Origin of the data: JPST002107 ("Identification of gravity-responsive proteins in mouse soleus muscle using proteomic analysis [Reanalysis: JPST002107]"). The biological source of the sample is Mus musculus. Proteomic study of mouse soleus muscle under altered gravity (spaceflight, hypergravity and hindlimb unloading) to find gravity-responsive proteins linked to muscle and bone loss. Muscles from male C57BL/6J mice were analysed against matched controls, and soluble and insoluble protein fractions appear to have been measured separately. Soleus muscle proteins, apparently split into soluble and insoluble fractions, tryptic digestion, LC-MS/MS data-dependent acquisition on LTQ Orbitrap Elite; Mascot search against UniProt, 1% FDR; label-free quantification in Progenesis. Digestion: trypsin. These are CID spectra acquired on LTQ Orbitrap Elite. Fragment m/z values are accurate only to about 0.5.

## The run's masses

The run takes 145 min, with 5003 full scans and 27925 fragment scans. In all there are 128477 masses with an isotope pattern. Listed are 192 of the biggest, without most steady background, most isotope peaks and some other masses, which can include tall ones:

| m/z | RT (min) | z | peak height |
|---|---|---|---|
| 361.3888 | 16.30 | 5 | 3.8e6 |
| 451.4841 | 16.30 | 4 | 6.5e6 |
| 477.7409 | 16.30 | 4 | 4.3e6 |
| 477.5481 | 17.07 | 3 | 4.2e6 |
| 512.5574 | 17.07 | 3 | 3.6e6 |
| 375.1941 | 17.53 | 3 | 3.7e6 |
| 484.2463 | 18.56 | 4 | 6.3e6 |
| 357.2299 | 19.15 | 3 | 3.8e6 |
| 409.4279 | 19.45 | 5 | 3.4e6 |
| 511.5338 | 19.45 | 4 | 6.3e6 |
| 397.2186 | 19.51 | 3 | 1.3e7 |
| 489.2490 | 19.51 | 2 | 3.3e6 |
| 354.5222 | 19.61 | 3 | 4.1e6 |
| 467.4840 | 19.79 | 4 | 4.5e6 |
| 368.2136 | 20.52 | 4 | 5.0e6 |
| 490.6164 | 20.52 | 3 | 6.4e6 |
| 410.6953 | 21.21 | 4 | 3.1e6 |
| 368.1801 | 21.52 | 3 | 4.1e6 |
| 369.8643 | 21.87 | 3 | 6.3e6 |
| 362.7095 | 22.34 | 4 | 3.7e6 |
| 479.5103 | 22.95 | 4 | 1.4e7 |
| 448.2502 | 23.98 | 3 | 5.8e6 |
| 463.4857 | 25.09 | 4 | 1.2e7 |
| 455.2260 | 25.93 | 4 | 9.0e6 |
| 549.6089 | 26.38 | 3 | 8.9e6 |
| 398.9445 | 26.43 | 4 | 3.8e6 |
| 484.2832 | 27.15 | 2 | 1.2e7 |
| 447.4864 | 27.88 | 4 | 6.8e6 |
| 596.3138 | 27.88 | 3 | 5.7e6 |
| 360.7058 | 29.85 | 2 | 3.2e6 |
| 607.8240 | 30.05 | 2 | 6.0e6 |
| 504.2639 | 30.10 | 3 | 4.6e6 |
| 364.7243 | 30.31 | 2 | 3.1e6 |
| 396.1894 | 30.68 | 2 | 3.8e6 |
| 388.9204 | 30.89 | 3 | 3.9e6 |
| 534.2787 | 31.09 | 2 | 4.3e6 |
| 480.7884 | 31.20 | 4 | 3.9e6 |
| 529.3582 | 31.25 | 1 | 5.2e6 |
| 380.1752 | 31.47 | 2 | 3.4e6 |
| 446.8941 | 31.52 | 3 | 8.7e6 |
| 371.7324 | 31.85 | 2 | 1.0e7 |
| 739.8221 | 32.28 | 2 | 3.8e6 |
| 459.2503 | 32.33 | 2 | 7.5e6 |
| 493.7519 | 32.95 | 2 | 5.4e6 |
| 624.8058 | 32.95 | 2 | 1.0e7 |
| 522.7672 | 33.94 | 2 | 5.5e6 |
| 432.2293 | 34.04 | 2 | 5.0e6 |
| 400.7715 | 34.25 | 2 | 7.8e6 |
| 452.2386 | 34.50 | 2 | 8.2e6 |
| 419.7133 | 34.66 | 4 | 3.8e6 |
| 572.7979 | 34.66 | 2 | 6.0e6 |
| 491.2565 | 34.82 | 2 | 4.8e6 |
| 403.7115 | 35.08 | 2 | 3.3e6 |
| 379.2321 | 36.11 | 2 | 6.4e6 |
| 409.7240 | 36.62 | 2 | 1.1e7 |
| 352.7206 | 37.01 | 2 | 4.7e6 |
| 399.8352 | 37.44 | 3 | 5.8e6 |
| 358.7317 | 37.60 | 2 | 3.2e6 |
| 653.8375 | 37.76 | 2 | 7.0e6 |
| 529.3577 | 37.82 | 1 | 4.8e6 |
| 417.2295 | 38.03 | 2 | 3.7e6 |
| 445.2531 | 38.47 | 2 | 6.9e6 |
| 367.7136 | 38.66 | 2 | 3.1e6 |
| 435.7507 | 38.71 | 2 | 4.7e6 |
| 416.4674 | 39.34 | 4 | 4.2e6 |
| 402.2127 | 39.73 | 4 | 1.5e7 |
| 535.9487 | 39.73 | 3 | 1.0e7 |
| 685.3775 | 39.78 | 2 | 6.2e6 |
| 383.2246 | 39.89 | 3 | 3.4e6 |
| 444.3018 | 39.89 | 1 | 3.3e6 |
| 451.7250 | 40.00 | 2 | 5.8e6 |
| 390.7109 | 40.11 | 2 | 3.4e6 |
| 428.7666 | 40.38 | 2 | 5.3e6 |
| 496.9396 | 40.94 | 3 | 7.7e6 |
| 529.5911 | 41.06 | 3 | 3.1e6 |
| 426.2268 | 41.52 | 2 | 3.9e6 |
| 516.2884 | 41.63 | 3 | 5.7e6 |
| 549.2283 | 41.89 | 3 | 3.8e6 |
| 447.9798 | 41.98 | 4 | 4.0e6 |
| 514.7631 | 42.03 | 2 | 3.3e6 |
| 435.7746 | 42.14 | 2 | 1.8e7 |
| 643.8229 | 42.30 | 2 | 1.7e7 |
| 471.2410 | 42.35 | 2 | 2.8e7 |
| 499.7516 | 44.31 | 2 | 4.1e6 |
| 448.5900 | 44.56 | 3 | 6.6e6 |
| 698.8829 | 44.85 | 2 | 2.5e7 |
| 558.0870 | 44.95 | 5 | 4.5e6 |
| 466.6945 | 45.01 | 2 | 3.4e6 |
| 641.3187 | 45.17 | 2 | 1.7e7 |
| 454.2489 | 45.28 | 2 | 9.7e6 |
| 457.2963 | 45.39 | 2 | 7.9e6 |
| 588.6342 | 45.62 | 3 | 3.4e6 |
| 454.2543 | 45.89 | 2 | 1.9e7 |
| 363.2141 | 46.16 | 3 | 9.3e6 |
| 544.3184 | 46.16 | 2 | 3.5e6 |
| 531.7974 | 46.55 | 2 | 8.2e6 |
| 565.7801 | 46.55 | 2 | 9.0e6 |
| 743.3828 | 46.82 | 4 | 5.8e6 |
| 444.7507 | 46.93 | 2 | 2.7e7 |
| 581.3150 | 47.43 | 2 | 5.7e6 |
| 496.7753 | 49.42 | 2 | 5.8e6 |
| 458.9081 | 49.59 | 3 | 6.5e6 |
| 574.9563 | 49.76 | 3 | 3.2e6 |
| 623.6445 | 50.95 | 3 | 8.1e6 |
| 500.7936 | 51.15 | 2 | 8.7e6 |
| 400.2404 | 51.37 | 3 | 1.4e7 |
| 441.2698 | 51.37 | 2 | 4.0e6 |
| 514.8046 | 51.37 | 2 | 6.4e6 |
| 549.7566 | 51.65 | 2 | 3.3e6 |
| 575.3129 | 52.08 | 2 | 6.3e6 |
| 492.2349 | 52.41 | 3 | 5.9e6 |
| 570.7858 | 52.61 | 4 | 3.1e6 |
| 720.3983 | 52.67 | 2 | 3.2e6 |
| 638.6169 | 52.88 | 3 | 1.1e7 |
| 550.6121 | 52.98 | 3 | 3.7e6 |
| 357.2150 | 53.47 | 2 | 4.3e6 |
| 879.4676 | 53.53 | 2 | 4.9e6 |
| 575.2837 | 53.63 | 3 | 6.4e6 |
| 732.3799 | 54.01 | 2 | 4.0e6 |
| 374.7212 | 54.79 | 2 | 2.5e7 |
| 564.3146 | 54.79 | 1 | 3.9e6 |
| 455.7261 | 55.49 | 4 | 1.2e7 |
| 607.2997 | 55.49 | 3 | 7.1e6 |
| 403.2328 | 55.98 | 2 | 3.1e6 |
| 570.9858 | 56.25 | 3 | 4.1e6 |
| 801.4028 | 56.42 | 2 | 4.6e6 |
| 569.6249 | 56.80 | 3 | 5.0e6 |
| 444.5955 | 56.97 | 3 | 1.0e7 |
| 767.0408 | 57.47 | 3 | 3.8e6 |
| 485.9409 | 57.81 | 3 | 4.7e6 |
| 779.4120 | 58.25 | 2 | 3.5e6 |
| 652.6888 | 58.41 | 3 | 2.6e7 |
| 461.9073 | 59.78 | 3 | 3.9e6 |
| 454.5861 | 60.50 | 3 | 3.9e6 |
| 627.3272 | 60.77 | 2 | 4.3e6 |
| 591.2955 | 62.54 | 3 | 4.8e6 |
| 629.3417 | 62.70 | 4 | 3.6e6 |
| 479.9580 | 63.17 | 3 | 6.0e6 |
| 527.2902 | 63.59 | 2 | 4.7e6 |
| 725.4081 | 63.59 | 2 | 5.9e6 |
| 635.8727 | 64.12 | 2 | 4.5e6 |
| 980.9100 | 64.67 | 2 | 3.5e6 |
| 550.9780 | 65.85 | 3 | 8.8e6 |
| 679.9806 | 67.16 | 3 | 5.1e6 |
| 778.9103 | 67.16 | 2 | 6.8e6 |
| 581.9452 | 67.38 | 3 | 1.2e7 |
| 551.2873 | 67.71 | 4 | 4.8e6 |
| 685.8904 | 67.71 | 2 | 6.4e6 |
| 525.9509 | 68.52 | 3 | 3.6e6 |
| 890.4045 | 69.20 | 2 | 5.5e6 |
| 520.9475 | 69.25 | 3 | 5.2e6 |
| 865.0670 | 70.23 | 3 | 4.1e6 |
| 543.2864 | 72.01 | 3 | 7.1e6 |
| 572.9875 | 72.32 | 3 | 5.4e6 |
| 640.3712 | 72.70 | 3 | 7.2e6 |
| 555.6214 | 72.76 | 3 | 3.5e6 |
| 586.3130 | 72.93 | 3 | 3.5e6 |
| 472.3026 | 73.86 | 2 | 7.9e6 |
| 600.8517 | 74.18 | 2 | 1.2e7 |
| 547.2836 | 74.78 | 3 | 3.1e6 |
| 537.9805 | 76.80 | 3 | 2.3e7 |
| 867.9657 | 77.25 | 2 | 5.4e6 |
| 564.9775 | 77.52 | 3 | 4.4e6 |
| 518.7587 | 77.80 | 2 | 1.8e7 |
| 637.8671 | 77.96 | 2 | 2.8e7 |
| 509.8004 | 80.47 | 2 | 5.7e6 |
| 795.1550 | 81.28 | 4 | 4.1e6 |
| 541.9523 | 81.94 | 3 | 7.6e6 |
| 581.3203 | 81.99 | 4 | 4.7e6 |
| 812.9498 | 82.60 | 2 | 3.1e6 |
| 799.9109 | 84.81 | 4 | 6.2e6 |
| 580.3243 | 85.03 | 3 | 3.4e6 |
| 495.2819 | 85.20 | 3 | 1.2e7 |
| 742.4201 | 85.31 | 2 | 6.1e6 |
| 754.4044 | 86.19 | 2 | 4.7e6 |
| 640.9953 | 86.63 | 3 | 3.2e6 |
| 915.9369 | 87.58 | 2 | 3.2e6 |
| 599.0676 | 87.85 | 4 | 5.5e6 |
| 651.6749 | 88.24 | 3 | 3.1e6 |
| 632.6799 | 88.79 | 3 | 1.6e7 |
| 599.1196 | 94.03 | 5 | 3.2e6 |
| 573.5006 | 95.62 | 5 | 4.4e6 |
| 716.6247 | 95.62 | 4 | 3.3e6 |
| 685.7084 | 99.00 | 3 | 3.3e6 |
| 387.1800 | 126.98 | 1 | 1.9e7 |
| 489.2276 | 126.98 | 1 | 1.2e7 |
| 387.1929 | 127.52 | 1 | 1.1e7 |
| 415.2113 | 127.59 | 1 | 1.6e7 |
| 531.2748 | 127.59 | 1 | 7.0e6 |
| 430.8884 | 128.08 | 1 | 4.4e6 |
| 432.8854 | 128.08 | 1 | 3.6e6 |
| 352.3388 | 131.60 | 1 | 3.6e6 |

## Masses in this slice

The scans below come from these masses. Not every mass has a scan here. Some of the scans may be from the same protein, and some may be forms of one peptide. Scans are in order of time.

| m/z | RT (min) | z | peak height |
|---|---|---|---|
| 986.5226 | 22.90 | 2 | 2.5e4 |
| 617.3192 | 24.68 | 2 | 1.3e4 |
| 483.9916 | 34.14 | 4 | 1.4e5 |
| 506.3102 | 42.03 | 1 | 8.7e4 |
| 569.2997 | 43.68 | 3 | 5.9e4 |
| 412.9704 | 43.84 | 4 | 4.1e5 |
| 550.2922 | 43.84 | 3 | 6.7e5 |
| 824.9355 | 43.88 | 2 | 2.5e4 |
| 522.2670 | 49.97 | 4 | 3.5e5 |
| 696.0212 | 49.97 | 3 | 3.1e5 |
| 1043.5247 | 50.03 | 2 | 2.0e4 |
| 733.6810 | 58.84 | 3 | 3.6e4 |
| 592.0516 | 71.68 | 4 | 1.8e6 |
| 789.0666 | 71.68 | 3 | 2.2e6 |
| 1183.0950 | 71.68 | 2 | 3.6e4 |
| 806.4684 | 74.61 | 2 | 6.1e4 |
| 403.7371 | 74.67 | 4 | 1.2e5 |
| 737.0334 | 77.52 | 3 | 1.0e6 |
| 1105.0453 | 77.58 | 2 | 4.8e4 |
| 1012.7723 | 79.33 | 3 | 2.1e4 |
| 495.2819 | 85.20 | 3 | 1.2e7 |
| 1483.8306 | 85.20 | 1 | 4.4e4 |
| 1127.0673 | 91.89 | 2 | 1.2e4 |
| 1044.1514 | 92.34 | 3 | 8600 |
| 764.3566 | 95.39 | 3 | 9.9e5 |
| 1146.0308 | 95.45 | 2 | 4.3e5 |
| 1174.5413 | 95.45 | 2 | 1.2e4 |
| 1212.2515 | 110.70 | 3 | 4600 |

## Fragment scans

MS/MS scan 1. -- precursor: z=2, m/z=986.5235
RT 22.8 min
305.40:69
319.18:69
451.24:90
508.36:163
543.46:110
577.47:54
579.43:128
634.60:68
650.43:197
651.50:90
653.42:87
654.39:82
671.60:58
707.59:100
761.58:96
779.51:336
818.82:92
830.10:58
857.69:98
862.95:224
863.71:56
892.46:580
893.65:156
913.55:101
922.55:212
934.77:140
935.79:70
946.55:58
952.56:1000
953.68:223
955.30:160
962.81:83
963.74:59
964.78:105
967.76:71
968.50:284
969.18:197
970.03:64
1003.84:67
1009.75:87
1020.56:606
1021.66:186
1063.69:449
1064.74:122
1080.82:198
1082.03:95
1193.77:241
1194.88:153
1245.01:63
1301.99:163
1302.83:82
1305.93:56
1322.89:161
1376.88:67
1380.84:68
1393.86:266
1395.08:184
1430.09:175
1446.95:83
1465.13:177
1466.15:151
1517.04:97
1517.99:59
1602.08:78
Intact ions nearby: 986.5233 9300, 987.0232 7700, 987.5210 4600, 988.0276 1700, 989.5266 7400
Ions assigned: no ion series assigned
Putative peptide: no peptide assigned

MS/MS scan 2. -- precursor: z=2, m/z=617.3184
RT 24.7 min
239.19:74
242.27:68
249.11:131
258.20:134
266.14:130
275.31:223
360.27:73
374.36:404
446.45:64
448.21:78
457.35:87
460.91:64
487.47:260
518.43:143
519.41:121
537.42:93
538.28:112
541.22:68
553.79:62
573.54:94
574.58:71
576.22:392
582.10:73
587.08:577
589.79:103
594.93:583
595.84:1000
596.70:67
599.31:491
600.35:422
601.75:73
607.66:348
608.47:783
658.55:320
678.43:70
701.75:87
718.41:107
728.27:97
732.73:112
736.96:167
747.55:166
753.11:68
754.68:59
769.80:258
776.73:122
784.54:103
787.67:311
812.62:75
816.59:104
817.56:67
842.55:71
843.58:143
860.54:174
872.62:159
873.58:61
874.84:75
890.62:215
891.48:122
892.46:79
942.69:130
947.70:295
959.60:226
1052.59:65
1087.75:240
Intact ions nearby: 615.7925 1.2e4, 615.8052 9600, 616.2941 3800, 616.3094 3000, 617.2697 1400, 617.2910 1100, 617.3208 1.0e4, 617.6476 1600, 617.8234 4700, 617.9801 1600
Ions assigned: y2 +QK (275.31), y3 +V (374.36), y4 +I (487.47), y5 +K(+43.01) (658.55), y6 +E (787.67), y7 +C(+57.02) (947.70), b5 (576.22), b6 +K(+43.01) (747.55), b7 +I (860.54), b8 +V (959.60), b9 +Q (1087.75), y2-17 (258.20), b7-18 (842.55), b7-17 (843.58), precursor-18^2 (608.47)
Putative peptide: GTQC(+57.02)EK(+43.01)IVQK
Assignment confidence: high, 90%
Protein: Adenylate kinase isoenzyme 1 (Ak1, Q9R0Y5)

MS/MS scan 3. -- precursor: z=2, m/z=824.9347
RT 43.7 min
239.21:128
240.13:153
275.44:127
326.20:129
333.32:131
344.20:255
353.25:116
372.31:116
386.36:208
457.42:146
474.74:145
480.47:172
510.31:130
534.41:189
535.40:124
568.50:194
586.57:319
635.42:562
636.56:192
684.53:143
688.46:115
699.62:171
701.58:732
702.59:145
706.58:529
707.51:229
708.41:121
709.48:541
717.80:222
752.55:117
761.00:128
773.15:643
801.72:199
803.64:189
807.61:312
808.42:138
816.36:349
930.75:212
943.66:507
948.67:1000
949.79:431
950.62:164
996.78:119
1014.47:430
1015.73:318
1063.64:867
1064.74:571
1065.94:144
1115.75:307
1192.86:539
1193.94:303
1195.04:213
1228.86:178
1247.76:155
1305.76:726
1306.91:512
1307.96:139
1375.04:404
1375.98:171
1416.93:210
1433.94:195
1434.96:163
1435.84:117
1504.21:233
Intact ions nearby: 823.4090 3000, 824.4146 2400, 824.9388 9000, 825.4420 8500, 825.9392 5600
Ions assigned: y2 +KK (275.44), y4 +MQ (534.41), y5 +T (635.42), y6 +A (706.58), y8 +EL (948.67), y9 +D (1063.64), y10 +E (1192.86), y11 +L (1305.76), y12 +Q (1433.94), y12^2 (717.80), b3 +SKQ (344.20), b4 +L (457.42), b5 +E (586.57), b6 +D (701.58), b8 +EL (943.66), b9 +A (1014.47), b10 +T (1115.75), b12 +MQ (1375.04), y3-17 (386.36), y7-18 (801.72), y8-18 (930.75), y12-17 (1416.93), b3-18 (326.20), b5-18 (568.50), b6-17 (684.53), b9-18 (996.78), b11-18 (1228.86), precursor-18^2 (816.36), y5 iso1 (636.56), b6 iso1 (702.59), y6 iso1 (707.51), y8 iso1 (949.79), y9 iso1 (1064.74), y10 iso1 (1193.94), y11 iso1 (1306.91), b12 iso1 (1375.98), y12 iso1 (1434.96)
Putative peptide: SKQLEDELATMQKK
Assignment confidence: very high, 99%
Protein: Tropomyosin alpha-3 chain (Tpm3, P21107)

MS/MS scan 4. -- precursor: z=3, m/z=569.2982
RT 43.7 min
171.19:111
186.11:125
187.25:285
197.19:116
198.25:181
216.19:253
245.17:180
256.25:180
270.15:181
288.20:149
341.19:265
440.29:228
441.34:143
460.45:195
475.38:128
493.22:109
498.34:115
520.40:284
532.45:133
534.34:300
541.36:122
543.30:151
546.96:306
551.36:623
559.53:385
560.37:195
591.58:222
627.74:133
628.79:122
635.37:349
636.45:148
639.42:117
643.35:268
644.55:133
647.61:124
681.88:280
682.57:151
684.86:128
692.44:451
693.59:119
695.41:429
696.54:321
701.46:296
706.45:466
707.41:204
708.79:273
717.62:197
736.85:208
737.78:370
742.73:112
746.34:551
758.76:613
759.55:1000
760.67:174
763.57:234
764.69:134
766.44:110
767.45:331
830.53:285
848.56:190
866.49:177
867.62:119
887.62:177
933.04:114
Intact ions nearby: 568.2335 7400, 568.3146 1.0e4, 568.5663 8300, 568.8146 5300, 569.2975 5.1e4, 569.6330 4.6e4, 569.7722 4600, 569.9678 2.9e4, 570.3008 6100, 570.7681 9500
Ions assigned: y4 (534.34), y5 +T (635.37), y6 +A (706.45), y9^2 +DEL (532.45), y11^2 +LE(+57.02) (681.88), y12^2 +Q (746.34), b2 +SK (216.19), b5 +QLE(+57.02) (643.35), b4-17 (440.29), y5 iso1 (636.45), y6 iso1 (707.41)
Putative peptide: SKQLE(+57.02)DELATMQKK
Assignment confidence: very low, 30%
Not ruled out: SKQLEDELATMQK(+57.02)K (very low, 20%); SKQLEDE(+57.02)LATMQKK (very low, 10%); SKQLED(+57.02)ELATMQKK (very low, 5%)
Protein: Tropomyosin alpha-3 chain (Tpm3, P21107), if the peptide is right

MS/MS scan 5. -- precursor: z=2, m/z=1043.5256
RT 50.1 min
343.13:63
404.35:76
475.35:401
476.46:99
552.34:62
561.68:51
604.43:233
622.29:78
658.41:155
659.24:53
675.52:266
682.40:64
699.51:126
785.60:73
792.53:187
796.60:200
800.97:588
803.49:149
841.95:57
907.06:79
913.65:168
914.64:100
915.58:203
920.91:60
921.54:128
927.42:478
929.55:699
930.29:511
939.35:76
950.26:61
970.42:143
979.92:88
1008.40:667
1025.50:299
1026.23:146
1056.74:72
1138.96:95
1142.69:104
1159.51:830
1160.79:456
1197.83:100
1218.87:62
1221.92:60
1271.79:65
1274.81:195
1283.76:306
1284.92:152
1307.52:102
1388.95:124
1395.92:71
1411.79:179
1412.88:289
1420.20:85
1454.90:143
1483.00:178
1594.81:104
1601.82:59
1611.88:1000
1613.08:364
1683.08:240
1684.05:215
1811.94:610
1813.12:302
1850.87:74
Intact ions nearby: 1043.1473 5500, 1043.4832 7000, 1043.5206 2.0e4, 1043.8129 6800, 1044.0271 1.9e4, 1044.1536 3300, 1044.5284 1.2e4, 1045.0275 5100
Ions assigned: y3 +EQK (404.35), y4 +A (475.35), y5 +E (604.43), y6 +A (675.52), y7 +Q (803.49), y10 +RAE (1159.51), y11 +D (1274.81), y14^2 +NVL (800.97), y16^2 +KE (929.55), b6 (699.51), b8 +LD (927.42), b11 +RAE (1283.76), b12 +Q (1411.79), b13 +A (1483.00), b14 +E (1611.88), b15 +A (1683.08), b15^2 (841.95), b16 +E (1811.94), y6-17 (658.41), y7-18 (785.60), y8-17 (915.58), y10-17 (1142.69), b6-17 (682.40), b14-17 (1594.81), a13 (1454.90), y4 iso1 (476.46), y6-17 iso1 (659.24), b11 iso1 (1284.92), b14 iso1 (1613.08), b15 iso1 (1684.05), b16 iso1 (1813.12)
Putative peptide: LDKENVLDRAEQAEAEQK
Assignment confidence: very high, 99%
Protein: Tropomyosin alpha-3 chain (Tpm3, P21107)

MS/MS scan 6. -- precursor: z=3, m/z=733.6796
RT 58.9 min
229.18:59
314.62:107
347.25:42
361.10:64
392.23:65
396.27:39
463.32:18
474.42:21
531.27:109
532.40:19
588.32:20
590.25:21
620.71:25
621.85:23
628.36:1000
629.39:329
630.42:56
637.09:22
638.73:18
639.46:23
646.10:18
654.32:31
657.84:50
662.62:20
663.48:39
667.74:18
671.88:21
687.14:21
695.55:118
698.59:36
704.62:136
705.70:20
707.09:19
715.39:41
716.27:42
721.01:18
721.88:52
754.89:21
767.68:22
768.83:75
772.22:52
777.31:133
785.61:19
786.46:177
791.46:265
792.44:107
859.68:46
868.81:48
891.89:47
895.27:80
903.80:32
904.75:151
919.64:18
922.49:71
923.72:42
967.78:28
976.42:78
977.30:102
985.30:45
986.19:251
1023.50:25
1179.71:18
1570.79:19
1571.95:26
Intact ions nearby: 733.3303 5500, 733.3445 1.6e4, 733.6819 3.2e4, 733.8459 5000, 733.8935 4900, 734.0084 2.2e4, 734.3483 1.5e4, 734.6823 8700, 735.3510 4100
Ions assigned: y5 (663.48), y12^2 (721.88), y13^2 +Q(+0.98) (786.46), y16^2 +QSF (967.78), b5 (628.36), b5^2 (314.62), b11^2 (637.09), b13^2 +YT (768.83), y13-18^2 (777.31), b5 iso1 (629.39)
Putative peptide: QHQSFQ(+0.98)ALDSEYTQMKTR
Assignment confidence: very low, 30%
Not ruled out: QHQSFQALDSEYTQMKTR as its M+1 isotope (very low, 5%)
Protein: LEK1 (Cenpf, Q155P7), if the peptide is right

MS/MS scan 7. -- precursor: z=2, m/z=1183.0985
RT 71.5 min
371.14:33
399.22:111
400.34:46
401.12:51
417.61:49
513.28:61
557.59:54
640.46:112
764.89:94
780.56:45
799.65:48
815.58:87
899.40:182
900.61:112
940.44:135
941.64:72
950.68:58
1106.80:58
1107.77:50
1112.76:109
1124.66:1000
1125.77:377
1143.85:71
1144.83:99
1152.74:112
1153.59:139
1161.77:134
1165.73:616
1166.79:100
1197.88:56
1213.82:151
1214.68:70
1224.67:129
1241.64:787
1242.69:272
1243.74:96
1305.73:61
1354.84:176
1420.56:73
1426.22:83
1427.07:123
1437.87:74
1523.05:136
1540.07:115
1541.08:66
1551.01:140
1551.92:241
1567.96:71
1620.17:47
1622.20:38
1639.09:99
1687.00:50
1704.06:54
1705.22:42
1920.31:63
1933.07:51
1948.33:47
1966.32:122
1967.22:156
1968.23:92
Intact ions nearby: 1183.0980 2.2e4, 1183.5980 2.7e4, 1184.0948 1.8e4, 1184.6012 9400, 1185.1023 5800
Ions assigned: y6 (815.58), y9 +PVI (1124.66), y11 +TE (1354.84), y13 +NA (1540.07), b3 +RLE (399.22), b7 (940.44), b9 +AT (1112.76), b10 +E (1241.64), b12 +PV (1437.87), b13 +I (1551.01), y9-18 (1106.80), b10-17 (1224.67), a13 or y13-17 (1523.05), y9 iso1 (1125.77), b10 iso1 (1242.69), y13 iso1 (1541.08)
Putative peptide: RLETYYNATEPVISFYDKR
Assignment confidence: very high, 99%
Protein: Adenylate kinase isoenzyme 1 (Ak1, Q9R0Y5)

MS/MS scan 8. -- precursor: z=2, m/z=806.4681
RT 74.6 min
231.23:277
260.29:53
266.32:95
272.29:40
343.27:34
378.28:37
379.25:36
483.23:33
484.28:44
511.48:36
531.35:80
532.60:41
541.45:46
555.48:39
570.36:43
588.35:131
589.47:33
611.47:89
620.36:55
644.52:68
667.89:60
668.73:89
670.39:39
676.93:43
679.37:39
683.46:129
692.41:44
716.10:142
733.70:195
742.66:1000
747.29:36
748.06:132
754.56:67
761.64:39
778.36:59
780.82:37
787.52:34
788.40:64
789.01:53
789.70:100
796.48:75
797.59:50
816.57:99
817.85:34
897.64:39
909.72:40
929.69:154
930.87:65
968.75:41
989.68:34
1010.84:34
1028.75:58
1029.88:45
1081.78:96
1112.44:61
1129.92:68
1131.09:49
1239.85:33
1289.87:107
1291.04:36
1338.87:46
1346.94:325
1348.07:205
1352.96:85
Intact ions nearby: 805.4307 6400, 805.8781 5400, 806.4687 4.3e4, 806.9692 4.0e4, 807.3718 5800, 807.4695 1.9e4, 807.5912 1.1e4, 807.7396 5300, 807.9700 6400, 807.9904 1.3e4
Ions assigned: y2 +LK (260.29), y5 +GTI (531.35), y6 +L (644.52), y8 +TA (816.57), y9 +L (929.69), y10 +V (1028.75), y11 +T (1129.92), y12 +C(+57.02) (1289.87), y13 +G (1346.94), y14^2 +H (742.66), b2 +KH (266.32), b4 +GC(+57.02) (483.23), b6 +TV (683.46), b7 +L (796.48), b8 +T (897.64), b9 +A (968.75), b10 +L (1081.78), b12 +GT (1239.85), b13 +I (1352.96), y10-18 (1010.84), b12-18^2 (611.47), b14^2 or y14-18^2 (733.70), y9 iso1 (930.87), y10 iso1 (1029.88), y11 iso1 (1131.09), y12 iso1 (1291.04), y13 iso1 (1348.07)
Putative peptide: KHGC(+57.02)TVLTALGTILK
Assignment confidence: very high, 99%
Protein: Myoglobin (Mb, P04247)

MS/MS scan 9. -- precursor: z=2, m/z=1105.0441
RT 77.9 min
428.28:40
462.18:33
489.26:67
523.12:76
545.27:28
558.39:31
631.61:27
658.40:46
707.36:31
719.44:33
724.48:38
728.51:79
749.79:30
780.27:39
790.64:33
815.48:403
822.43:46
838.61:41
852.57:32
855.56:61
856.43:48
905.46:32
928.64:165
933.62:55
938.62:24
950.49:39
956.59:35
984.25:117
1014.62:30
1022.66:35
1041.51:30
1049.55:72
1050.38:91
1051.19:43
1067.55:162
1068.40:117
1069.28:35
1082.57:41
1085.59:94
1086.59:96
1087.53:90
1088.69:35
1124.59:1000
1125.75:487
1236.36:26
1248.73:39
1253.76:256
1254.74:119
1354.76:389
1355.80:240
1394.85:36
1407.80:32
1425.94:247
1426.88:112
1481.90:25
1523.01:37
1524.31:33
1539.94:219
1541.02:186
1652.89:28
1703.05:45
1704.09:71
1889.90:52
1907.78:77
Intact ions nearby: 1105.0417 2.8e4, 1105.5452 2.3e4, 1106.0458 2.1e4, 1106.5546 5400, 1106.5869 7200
Compared with scan 7, the neutral mass is about 156.11 Da lighter. Shared peaks include that scan's y6, y9, y11 and y13. Moved by the same mass: scan 7's b9 to 956.59 (b8 here), b10 to 1085.59 (b9 here), b13 to 1394.85 (b12 here).
Ions assigned: y5 (728.51), y6 +S (815.48), y7 +I (928.64), y9 +PV (1124.59), y10 +E (1253.76), y11 +T (1354.76), y12 +A (1425.94), y13 +N (1539.94), y14 +Y (1703.05), y15^2 +Y (933.62), y16^2 +T (984.25), b7 (855.56), b8 +T (956.59), b9 +E (1085.59), b12 +PVI (1394.85), b13 +S (1481.90), y12-18 (1407.80), b4-18 (489.26), b7-17 (838.61), b8-18 (938.62), b9-18 (1067.55), b16-17 (1889.90), b9-18 iso1 (1068.40), y9 iso1 (1125.75), y10 iso1 (1254.74), y11 iso1 (1355.80), y12 iso1 (1426.88), y13 iso1 (1541.02)
Putative peptide: LETYYNATEPVISFYDKR
Assignment confidence: very high, 99%
Protein: Adenylate kinase isoenzyme 1 (Ak1, Q9R0Y5)

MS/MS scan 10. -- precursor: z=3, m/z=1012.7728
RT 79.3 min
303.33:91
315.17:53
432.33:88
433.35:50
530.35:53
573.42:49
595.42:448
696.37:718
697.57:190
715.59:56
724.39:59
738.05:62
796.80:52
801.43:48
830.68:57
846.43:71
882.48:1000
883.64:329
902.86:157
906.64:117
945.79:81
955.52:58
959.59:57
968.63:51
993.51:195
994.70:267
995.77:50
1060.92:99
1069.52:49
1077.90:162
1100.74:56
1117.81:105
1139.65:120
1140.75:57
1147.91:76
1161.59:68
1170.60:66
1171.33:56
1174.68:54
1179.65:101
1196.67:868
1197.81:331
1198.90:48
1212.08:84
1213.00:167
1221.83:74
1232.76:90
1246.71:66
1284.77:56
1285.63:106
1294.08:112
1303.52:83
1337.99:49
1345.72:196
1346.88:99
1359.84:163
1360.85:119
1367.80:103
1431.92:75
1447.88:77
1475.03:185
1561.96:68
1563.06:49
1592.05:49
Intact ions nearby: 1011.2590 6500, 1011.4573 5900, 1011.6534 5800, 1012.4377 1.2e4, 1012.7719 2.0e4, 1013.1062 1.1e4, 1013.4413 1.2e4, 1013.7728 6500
Ions assigned: y2 +QR (303.33), y3 +E (432.33), y4 +Y (595.42), y5 +T (696.37), y6 +W (882.48), y8 +QE (1139.65), y9 +G (1196.67), y10 +Y (1359.84), y12 +DS (1561.96), y14^2 +LE (902.86), b4 (530.35), b6 +DR (801.43), b10 (1232.76), b11 +L (1345.72), b12^2 +E (738.05), b18^2 (1077.90), b19^2 +W (1170.60), y7-18 (993.51), y7-17 (994.70), y9-17 (1179.65), b19-18^2 (1161.59), b20-18^2 (1212.08), b9 or y18^2 (1117.81), y6 iso1 (883.64), y7-17 iso1 (995.77), y8 iso1 (1140.75), y9 iso1 (1197.81), b11 iso1 (1346.88), y10 iso1 (1360.85), y12 iso1 (1563.06)
Putative peptide: LDWDDRTTNDLEDSYGQEWTYEQR as its M+1 isotope
Assignment confidence: high, 85%
Protein: Sodium/potassium-transporting ATPase subunit alpha-2 (Atp1a2, Q6PIE5)

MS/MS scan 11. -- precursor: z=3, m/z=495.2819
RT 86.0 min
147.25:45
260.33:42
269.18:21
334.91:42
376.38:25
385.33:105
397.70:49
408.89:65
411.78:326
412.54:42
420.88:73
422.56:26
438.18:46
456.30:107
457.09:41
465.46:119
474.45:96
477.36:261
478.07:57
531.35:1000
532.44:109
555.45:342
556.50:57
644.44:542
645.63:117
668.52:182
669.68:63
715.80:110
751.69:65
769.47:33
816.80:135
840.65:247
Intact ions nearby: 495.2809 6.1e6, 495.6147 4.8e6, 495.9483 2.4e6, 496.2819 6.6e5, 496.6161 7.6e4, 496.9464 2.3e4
Compared with scan 8, this peptide measures about 128.10 Da lighter. Recurring here: scan 8's y2, y5, y6 and y8. Moved by the same mass: that scan's b6 to 555.45 (b5 here), b7 to 668.52 (b6 here), b8 to 769.47 (b7 here), b9 to 840.65 (b8 here).
Ions assigned: y1 +K (147.25), y2 +L (260.33), y4 +TI (474.45), y5 +G (531.35), y6 +L (644.44), y7 +A (715.80), y8 +T (816.80), y8^2 (408.89), y9^2 +L (465.46), b4 (456.30), b5 +V (555.45), b6 +L (668.52), b6^2 (334.91), b7 +T (769.47), b7^2 (385.33), b8 +A (840.65), b8^2 (420.88), b9^2 +L (477.36), b4-18 (438.18), b7-18^2 (376.38), b8-18^2 (411.78), y5 iso1 (532.44)
Putative peptide: HGC(+57.02)TVLTALGTILK
Assignment confidence: very high, 99%
Protein: Myoglobin (Mb, P04247)

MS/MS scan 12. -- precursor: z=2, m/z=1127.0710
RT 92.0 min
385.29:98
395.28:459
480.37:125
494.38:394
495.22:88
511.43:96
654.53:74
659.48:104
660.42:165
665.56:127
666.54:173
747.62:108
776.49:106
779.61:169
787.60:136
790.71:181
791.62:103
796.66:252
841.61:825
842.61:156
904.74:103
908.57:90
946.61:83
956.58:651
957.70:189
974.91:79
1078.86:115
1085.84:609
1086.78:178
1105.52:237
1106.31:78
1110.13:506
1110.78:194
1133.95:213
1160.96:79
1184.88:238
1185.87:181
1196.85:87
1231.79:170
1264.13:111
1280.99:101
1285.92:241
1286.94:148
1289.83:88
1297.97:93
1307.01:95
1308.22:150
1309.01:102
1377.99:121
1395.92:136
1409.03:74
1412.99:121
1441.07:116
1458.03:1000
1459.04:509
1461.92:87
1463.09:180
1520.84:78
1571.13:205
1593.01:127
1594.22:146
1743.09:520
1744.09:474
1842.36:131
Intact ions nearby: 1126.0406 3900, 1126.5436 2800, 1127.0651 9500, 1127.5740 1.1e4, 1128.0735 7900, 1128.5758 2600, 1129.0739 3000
Ions assigned: y4 (480.37), y7 +PYT (841.61), y8 +D (956.58), y9 +E (1085.84), y10 +V (1184.88), y11 +T (1285.92), y13 +GD (1458.03), y14 +I (1571.13), y16 +GD (1743.09), y17 +V (1842.36), b4 (511.43), b7 +GDI (796.66), b12 (1297.97), b13 +D (1412.99), b4-17 (494.38), b6-18 (665.56), b6-17 (666.54), b7-17 (779.61), b12-17 (1280.99), b13-17 (1395.92), b4-17 iso1 (495.22), y7 iso1 (842.61), y8 iso1 (957.70), y9 iso1 (1086.78), y10 iso1 (1185.87), y11 iso1 (1286.94), y13 iso1 (1459.04), y16 iso1 (1744.09)
Putative peptide: (+57.02)-QILVGDIGDTVEDPYTSFVK
Assignment confidence: very low, 30%
Protein: Cofilin-2 (Cfl2, P45591), if the peptide is right

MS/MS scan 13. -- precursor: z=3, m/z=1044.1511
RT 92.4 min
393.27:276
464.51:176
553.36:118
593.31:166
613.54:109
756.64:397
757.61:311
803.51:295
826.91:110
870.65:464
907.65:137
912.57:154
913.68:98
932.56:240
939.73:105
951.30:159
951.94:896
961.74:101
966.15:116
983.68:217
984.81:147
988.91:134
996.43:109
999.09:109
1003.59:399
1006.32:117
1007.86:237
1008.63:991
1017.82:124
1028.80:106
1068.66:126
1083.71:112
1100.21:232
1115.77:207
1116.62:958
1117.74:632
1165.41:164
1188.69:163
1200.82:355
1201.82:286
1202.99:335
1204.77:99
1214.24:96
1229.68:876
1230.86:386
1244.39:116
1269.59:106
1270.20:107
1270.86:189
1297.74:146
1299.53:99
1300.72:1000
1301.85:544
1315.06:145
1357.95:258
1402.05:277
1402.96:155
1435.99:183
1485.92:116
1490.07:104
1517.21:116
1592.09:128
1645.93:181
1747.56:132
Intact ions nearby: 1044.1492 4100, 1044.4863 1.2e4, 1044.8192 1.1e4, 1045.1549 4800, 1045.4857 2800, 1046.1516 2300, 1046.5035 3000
Ions assigned: no ion series assigned
Putative peptide: unknown

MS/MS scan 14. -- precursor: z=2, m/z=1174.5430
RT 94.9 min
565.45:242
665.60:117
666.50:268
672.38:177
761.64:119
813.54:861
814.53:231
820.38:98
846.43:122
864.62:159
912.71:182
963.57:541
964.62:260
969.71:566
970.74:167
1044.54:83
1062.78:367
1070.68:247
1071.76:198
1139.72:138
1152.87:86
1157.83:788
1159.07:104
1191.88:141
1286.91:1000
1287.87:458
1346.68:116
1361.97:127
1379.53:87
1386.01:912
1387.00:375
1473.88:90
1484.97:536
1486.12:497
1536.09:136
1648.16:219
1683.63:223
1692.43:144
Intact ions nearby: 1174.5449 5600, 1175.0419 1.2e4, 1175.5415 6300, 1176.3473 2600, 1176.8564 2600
Ions assigned: y4 (565.45), y5 +T (666.50), y6 +F (813.54), y7 +V (912.71), y8 +G (969.71), y9 +T (1070.68), y10 +S (1157.83), y11 +E (1286.91), y12 +V (1386.01), y13 +V (1484.97), y14 +Y (1648.16), b8 (864.62), b9 +V (963.57), b10 +V (1062.78), b11 +E (1191.88), b15 (1536.09), y10-18 (1139.72), b8-18 (846.43), b13-18 (1361.97), y6 iso1 (814.53), b9 iso1 (964.62), y8 iso1 (970.74), y9 iso1 (1071.76), y11 iso1 (1287.87), y12 iso1 (1387.00), y13 iso1 (1486.12)
Putative peptide: WGEAGAEYVVESTGVFTTM(+57.02)EK
Assignment confidence: very low, 35%
Not ruled out: WGEAGAEYVVESTGVFTTME(+57.02)K (very low, 30%); WGEAGAEYVVESTGVFTTMEK(+57.02) (very low, 10%)
Protein: Glyceraldehyde-3-phosphate dehydrogenase (Gapdh, P16858), if the peptide is right

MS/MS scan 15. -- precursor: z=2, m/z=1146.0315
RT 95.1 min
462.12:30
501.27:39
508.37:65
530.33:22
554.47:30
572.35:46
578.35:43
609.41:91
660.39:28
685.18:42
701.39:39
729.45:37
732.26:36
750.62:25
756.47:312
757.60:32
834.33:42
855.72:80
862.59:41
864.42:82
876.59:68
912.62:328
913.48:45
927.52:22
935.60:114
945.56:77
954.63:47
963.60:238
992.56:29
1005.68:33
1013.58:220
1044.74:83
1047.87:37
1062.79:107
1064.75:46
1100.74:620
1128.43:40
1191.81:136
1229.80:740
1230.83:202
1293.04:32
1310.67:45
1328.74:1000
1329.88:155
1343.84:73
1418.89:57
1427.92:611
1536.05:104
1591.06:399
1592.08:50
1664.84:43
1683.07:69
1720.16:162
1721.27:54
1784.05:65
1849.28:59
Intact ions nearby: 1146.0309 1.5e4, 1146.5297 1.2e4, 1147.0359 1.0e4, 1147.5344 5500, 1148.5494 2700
Ions assigned: y4 (508.37), y5 +T (609.41), y6 +F (756.47), y7 +V (855.72), y8 +G (912.62), y9 +T (1013.58), y10 +S (1100.74), y11 +E (1229.80), y12 +V (1328.74), y13 +V (1427.92), y14 +Y (1591.06), y15 +E (1720.16), b5 (501.27), b6 +A (572.35), b7 +E (701.39), b8 +Y (864.42), b9 +V (963.60), b10 +V (1062.79), b11 +E (1191.81), b15 (1536.05), b16 +F (1683.07), b17 +T (1784.05), b6-18 (554.47), b9-18 (945.56), b10-18 (1044.74), b14-18 (1418.89), b16-18 (1664.84), a9 (935.60), y6 iso1 (757.60), y8 iso1 (913.48), y11 iso1 (1230.83), y12 iso1 (1329.88), y14 iso1 (1592.08), y15 iso1 (1721.27)
Putative peptide: WGEAGAEYVVESTGVFTTMEK
Assignment confidence: very high, 99%
Protein: Glyceraldehyde-3-phosphate dehydrogenase (Gapdh, P16858)

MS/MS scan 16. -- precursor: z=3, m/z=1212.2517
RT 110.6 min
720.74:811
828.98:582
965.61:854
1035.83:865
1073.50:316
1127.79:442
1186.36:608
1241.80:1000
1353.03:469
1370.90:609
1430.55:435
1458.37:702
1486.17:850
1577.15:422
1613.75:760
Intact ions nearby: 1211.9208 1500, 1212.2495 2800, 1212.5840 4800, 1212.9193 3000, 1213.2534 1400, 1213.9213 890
Ions assigned: y6 (720.74), y9 +YED (1127.79), y11 +GG (1241.80), y21^2 (1186.36), y25^2 (1430.55), b8 (1035.83)
Putative peptide: KIEFEQFLPMMQAISNNKDQGGYEDFVEGLR as its M+1 isotope
Assignment confidence: very low, 30%
Not ruled out: KIEFEQFLPMMQAISNNKDQ(+0.98)GGYEDFVEGLR (very low, 10%); KIEFEQFLPMMQAISNN(+0.98)KDQGGYEDFVEGLR (very low, 5%); KIEFEQFLPMMQAISN(+0.98)NKDQGGYEDFVEGLR (very low, 5%)
Protein: Myosin light chain 1/3, skeletal muscle isoform (Myl1, P05977), if the peptide is right

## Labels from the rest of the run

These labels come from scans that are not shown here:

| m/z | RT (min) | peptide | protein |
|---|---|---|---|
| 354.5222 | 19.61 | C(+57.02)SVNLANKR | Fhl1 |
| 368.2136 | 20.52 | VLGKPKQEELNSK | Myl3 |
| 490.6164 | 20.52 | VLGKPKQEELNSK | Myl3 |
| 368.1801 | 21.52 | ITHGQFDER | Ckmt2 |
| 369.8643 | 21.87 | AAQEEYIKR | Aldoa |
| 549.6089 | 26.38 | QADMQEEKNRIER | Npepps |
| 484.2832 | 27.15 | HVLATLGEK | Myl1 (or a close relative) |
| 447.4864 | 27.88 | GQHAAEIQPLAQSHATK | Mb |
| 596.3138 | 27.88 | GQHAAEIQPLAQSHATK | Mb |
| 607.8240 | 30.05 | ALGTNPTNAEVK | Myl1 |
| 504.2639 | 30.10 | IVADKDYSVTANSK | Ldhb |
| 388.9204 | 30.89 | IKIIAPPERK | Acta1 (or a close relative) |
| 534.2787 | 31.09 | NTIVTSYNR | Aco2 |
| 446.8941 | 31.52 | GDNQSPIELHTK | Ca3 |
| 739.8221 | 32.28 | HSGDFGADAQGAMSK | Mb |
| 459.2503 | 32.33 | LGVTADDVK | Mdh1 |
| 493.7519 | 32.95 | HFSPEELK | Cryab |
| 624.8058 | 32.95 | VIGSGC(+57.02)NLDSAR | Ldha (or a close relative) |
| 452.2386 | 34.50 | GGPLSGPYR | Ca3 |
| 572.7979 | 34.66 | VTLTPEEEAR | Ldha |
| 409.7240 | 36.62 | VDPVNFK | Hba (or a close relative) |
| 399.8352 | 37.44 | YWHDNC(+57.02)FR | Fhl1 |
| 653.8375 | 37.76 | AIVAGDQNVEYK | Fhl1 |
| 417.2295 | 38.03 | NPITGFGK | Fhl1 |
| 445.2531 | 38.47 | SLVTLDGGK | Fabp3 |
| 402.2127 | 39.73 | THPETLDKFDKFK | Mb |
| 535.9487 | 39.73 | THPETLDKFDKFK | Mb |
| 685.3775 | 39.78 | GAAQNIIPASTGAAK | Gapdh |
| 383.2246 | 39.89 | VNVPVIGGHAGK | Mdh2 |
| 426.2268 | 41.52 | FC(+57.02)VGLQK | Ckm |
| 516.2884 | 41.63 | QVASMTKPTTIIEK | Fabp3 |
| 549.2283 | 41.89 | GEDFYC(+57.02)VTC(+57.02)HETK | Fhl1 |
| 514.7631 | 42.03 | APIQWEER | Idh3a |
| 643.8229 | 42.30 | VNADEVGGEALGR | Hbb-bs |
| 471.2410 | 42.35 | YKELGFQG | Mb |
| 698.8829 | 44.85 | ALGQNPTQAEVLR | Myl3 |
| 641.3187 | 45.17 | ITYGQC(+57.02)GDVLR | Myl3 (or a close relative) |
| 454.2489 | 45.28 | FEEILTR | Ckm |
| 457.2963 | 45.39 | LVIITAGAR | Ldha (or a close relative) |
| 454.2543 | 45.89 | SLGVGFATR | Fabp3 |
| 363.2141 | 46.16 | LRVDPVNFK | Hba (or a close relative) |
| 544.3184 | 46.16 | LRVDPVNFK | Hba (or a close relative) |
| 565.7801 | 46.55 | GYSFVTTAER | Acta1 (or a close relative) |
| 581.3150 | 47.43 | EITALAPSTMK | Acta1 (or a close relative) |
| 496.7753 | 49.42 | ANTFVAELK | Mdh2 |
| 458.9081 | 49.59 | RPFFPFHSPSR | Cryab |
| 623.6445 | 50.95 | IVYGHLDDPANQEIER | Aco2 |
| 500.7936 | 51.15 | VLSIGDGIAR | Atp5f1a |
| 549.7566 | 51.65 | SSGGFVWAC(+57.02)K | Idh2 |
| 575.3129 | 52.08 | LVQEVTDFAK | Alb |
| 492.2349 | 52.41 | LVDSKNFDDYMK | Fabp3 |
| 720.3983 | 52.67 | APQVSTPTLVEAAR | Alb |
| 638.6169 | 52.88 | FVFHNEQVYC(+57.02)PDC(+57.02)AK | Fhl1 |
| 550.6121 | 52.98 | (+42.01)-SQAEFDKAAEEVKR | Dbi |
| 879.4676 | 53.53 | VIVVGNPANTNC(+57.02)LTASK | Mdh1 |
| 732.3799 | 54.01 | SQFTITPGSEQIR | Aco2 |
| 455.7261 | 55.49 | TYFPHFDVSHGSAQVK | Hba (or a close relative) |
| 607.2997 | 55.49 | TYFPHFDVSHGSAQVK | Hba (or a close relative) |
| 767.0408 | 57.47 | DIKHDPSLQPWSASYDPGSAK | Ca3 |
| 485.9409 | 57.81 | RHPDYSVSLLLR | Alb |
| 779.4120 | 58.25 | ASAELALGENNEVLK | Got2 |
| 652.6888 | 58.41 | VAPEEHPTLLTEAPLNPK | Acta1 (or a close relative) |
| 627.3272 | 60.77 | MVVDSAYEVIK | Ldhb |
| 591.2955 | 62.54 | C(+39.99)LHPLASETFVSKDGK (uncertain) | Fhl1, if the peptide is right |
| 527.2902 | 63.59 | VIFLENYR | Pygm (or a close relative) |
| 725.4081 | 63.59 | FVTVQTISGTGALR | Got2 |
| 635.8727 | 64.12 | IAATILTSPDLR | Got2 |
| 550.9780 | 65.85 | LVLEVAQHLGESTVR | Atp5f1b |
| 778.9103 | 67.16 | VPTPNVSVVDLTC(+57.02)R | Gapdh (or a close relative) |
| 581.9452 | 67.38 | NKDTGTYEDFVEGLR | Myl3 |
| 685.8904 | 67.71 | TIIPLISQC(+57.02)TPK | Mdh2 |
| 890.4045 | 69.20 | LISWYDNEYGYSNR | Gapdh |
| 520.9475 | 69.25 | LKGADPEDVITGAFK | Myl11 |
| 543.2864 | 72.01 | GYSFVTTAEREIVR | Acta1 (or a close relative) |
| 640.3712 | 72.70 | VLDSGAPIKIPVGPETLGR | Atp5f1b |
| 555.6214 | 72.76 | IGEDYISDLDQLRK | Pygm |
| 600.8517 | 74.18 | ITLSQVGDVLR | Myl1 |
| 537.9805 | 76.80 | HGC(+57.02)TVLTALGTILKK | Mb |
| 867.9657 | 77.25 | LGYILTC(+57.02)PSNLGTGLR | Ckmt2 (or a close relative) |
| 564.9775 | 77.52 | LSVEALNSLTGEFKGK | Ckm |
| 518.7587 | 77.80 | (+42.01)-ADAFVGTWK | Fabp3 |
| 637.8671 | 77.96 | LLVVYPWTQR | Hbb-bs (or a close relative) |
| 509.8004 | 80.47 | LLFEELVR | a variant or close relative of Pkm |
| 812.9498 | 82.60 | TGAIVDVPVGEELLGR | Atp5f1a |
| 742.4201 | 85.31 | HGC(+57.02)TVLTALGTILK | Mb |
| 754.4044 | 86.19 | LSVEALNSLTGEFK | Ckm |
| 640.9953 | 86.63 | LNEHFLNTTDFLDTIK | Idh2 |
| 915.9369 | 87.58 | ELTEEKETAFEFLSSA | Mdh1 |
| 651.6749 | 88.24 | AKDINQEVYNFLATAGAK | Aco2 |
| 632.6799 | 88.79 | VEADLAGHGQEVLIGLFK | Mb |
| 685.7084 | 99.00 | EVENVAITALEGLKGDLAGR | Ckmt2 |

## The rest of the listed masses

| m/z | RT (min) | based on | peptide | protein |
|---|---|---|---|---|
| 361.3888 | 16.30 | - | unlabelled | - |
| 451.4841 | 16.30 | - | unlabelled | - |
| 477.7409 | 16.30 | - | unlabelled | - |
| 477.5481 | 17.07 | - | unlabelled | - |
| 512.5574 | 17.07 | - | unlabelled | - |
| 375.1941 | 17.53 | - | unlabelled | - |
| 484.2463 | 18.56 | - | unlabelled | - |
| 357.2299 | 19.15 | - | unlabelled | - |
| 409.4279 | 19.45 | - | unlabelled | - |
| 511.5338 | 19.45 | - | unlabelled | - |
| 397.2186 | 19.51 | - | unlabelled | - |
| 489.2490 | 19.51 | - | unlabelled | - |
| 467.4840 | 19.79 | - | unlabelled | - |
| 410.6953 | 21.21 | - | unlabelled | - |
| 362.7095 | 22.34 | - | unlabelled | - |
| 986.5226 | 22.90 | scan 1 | unlabelled | - |
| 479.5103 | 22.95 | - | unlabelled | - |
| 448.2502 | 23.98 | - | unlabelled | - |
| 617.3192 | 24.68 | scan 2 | GTQC(+57.02)EK(+43.01)IVQK | Ak1 |
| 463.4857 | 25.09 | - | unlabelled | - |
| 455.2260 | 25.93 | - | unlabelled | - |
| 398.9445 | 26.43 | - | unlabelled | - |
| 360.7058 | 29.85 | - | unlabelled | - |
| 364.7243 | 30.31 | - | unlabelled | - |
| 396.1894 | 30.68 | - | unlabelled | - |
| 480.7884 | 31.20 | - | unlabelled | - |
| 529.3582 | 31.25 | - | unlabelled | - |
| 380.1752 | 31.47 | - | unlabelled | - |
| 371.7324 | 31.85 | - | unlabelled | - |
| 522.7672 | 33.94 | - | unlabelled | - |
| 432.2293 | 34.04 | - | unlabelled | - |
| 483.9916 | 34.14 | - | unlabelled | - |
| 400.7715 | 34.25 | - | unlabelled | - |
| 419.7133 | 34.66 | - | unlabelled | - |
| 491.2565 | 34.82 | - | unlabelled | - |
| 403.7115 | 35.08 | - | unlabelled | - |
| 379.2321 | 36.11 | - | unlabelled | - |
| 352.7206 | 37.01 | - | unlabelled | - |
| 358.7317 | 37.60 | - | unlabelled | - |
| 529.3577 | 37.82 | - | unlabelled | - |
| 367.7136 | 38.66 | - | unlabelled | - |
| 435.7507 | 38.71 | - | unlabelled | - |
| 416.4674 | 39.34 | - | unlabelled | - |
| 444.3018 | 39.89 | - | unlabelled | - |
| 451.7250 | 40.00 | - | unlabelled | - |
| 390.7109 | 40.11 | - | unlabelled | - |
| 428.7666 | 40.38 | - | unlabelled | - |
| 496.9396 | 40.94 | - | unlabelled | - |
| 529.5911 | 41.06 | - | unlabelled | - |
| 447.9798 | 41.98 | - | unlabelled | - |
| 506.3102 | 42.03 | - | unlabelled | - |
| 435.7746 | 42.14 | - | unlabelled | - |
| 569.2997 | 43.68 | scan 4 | SKQLE(+57.02)DELATMQKK (only a guess) | Tpm3, if the peptide is right |
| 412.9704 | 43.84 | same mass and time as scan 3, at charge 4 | SKQLEDELATMQKK | Tpm3 |
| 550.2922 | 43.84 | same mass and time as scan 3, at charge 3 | SKQLEDELATMQKK | Tpm3 |
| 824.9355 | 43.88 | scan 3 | SKQLEDELATMQKK | Tpm3 |
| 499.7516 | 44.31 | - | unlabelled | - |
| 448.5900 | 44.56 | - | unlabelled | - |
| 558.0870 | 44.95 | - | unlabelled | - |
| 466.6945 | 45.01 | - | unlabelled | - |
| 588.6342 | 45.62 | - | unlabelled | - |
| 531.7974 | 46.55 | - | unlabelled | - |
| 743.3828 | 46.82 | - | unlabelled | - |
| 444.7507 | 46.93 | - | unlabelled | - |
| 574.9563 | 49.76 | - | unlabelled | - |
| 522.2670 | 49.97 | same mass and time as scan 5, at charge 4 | LDKENVLDRAEQAEAEQK | Tpm3 |
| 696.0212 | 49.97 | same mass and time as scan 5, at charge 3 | LDKENVLDRAEQAEAEQK | Tpm3 |
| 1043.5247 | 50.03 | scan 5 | LDKENVLDRAEQAEAEQK | Tpm3 |
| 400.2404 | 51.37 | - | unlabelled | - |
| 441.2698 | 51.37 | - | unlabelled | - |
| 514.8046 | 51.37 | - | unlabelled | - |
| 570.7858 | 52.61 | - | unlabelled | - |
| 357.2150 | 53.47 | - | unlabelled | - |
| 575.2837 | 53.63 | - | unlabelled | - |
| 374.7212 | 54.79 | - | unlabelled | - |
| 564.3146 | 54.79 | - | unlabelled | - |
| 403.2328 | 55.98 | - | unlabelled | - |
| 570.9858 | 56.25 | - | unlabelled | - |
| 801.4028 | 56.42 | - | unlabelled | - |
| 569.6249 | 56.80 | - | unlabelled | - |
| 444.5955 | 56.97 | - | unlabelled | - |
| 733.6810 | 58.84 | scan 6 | QHQSFQ(+0.98)ALDSEYTQMKTR (only a guess) | Cenpf, if the peptide is right |
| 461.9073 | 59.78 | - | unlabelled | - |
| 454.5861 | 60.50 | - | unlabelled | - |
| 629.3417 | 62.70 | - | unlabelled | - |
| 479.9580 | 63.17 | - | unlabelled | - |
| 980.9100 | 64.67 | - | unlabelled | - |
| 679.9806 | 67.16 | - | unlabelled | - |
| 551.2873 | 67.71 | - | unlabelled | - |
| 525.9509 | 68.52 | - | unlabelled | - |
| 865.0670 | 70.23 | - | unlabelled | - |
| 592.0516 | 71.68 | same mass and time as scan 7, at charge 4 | RLETYYNATEPVISFYDKR | Ak1 |
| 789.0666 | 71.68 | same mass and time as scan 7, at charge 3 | RLETYYNATEPVISFYDKR | Ak1 |
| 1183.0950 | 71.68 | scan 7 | RLETYYNATEPVISFYDKR | Ak1 |
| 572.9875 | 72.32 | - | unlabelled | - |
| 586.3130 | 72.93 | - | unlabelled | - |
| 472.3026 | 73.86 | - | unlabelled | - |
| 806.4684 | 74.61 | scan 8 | KHGC(+57.02)TVLTALGTILK | Mb |
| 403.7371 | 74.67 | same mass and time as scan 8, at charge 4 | KHGC(+57.02)TVLTALGTILK | Mb |
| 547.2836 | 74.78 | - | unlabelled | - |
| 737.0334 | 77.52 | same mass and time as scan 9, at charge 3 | LETYYNATEPVISFYDKR | Ak1 |
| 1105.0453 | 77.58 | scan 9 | LETYYNATEPVISFYDKR | Ak1 |
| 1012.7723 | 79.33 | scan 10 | LDWDDRTTNDLEDSYGQEWTYEQR as its M+1 isotope | Atp1a2 |
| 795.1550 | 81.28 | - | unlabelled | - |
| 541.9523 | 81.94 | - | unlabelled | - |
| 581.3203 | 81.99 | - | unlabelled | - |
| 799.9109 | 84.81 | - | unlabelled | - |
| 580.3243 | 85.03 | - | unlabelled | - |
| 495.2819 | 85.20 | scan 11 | HGC(+57.02)TVLTALGTILK | Mb |
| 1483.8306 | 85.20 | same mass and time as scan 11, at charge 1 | HGC(+57.02)TVLTALGTILK | Mb |
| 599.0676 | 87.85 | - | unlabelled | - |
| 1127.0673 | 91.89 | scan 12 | (+57.02)-QILVGDIGDTVEDPYTSFVK (only a guess) | Cfl2, if the peptide is right |
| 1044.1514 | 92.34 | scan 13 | unlabelled | - |
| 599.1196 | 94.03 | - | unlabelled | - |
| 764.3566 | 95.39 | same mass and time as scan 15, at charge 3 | WGEAGAEYVVESTGVFTTMEK | Gapdh |
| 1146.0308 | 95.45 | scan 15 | WGEAGAEYVVESTGVFTTMEK | Gapdh |
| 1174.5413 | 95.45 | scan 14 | WGEAGAEYVVESTGVFTTM(+57.02)EK (only a guess) | Gapdh, if the peptide is right |
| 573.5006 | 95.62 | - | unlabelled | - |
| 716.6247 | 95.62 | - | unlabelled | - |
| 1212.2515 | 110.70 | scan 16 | KIEFEQFLPMMQAISNNKDQGGYEDFVEGLR as its M+1 isotope (only a guess) | Myl1, if the peptide is right |
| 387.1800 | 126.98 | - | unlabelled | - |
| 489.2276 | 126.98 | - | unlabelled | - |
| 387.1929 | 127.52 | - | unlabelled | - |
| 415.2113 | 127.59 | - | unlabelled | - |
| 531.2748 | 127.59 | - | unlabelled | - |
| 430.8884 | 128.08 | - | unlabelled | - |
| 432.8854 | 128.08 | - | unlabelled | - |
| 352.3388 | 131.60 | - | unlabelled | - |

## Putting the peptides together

- Scans 2, 7 and 9: 3 peptides of Adenylate kinase isoenzyme 1 (Ak1, Q9R0Y5). These scans cover residues 22-31 and 149-167 of its 194 residues.
- Scans 3 and 5: 2 peptides of Tropomyosin alpha-3 chain (Tpm3, P21107). These scans cover residues 14-31 and 37-50 of its 285 residues. Scan 4 may belong here too.
- Scans 8 and 11: 2 peptides of Myoglobin (Mb, P04247). These scans cover residues 64-78 of its 154 residues.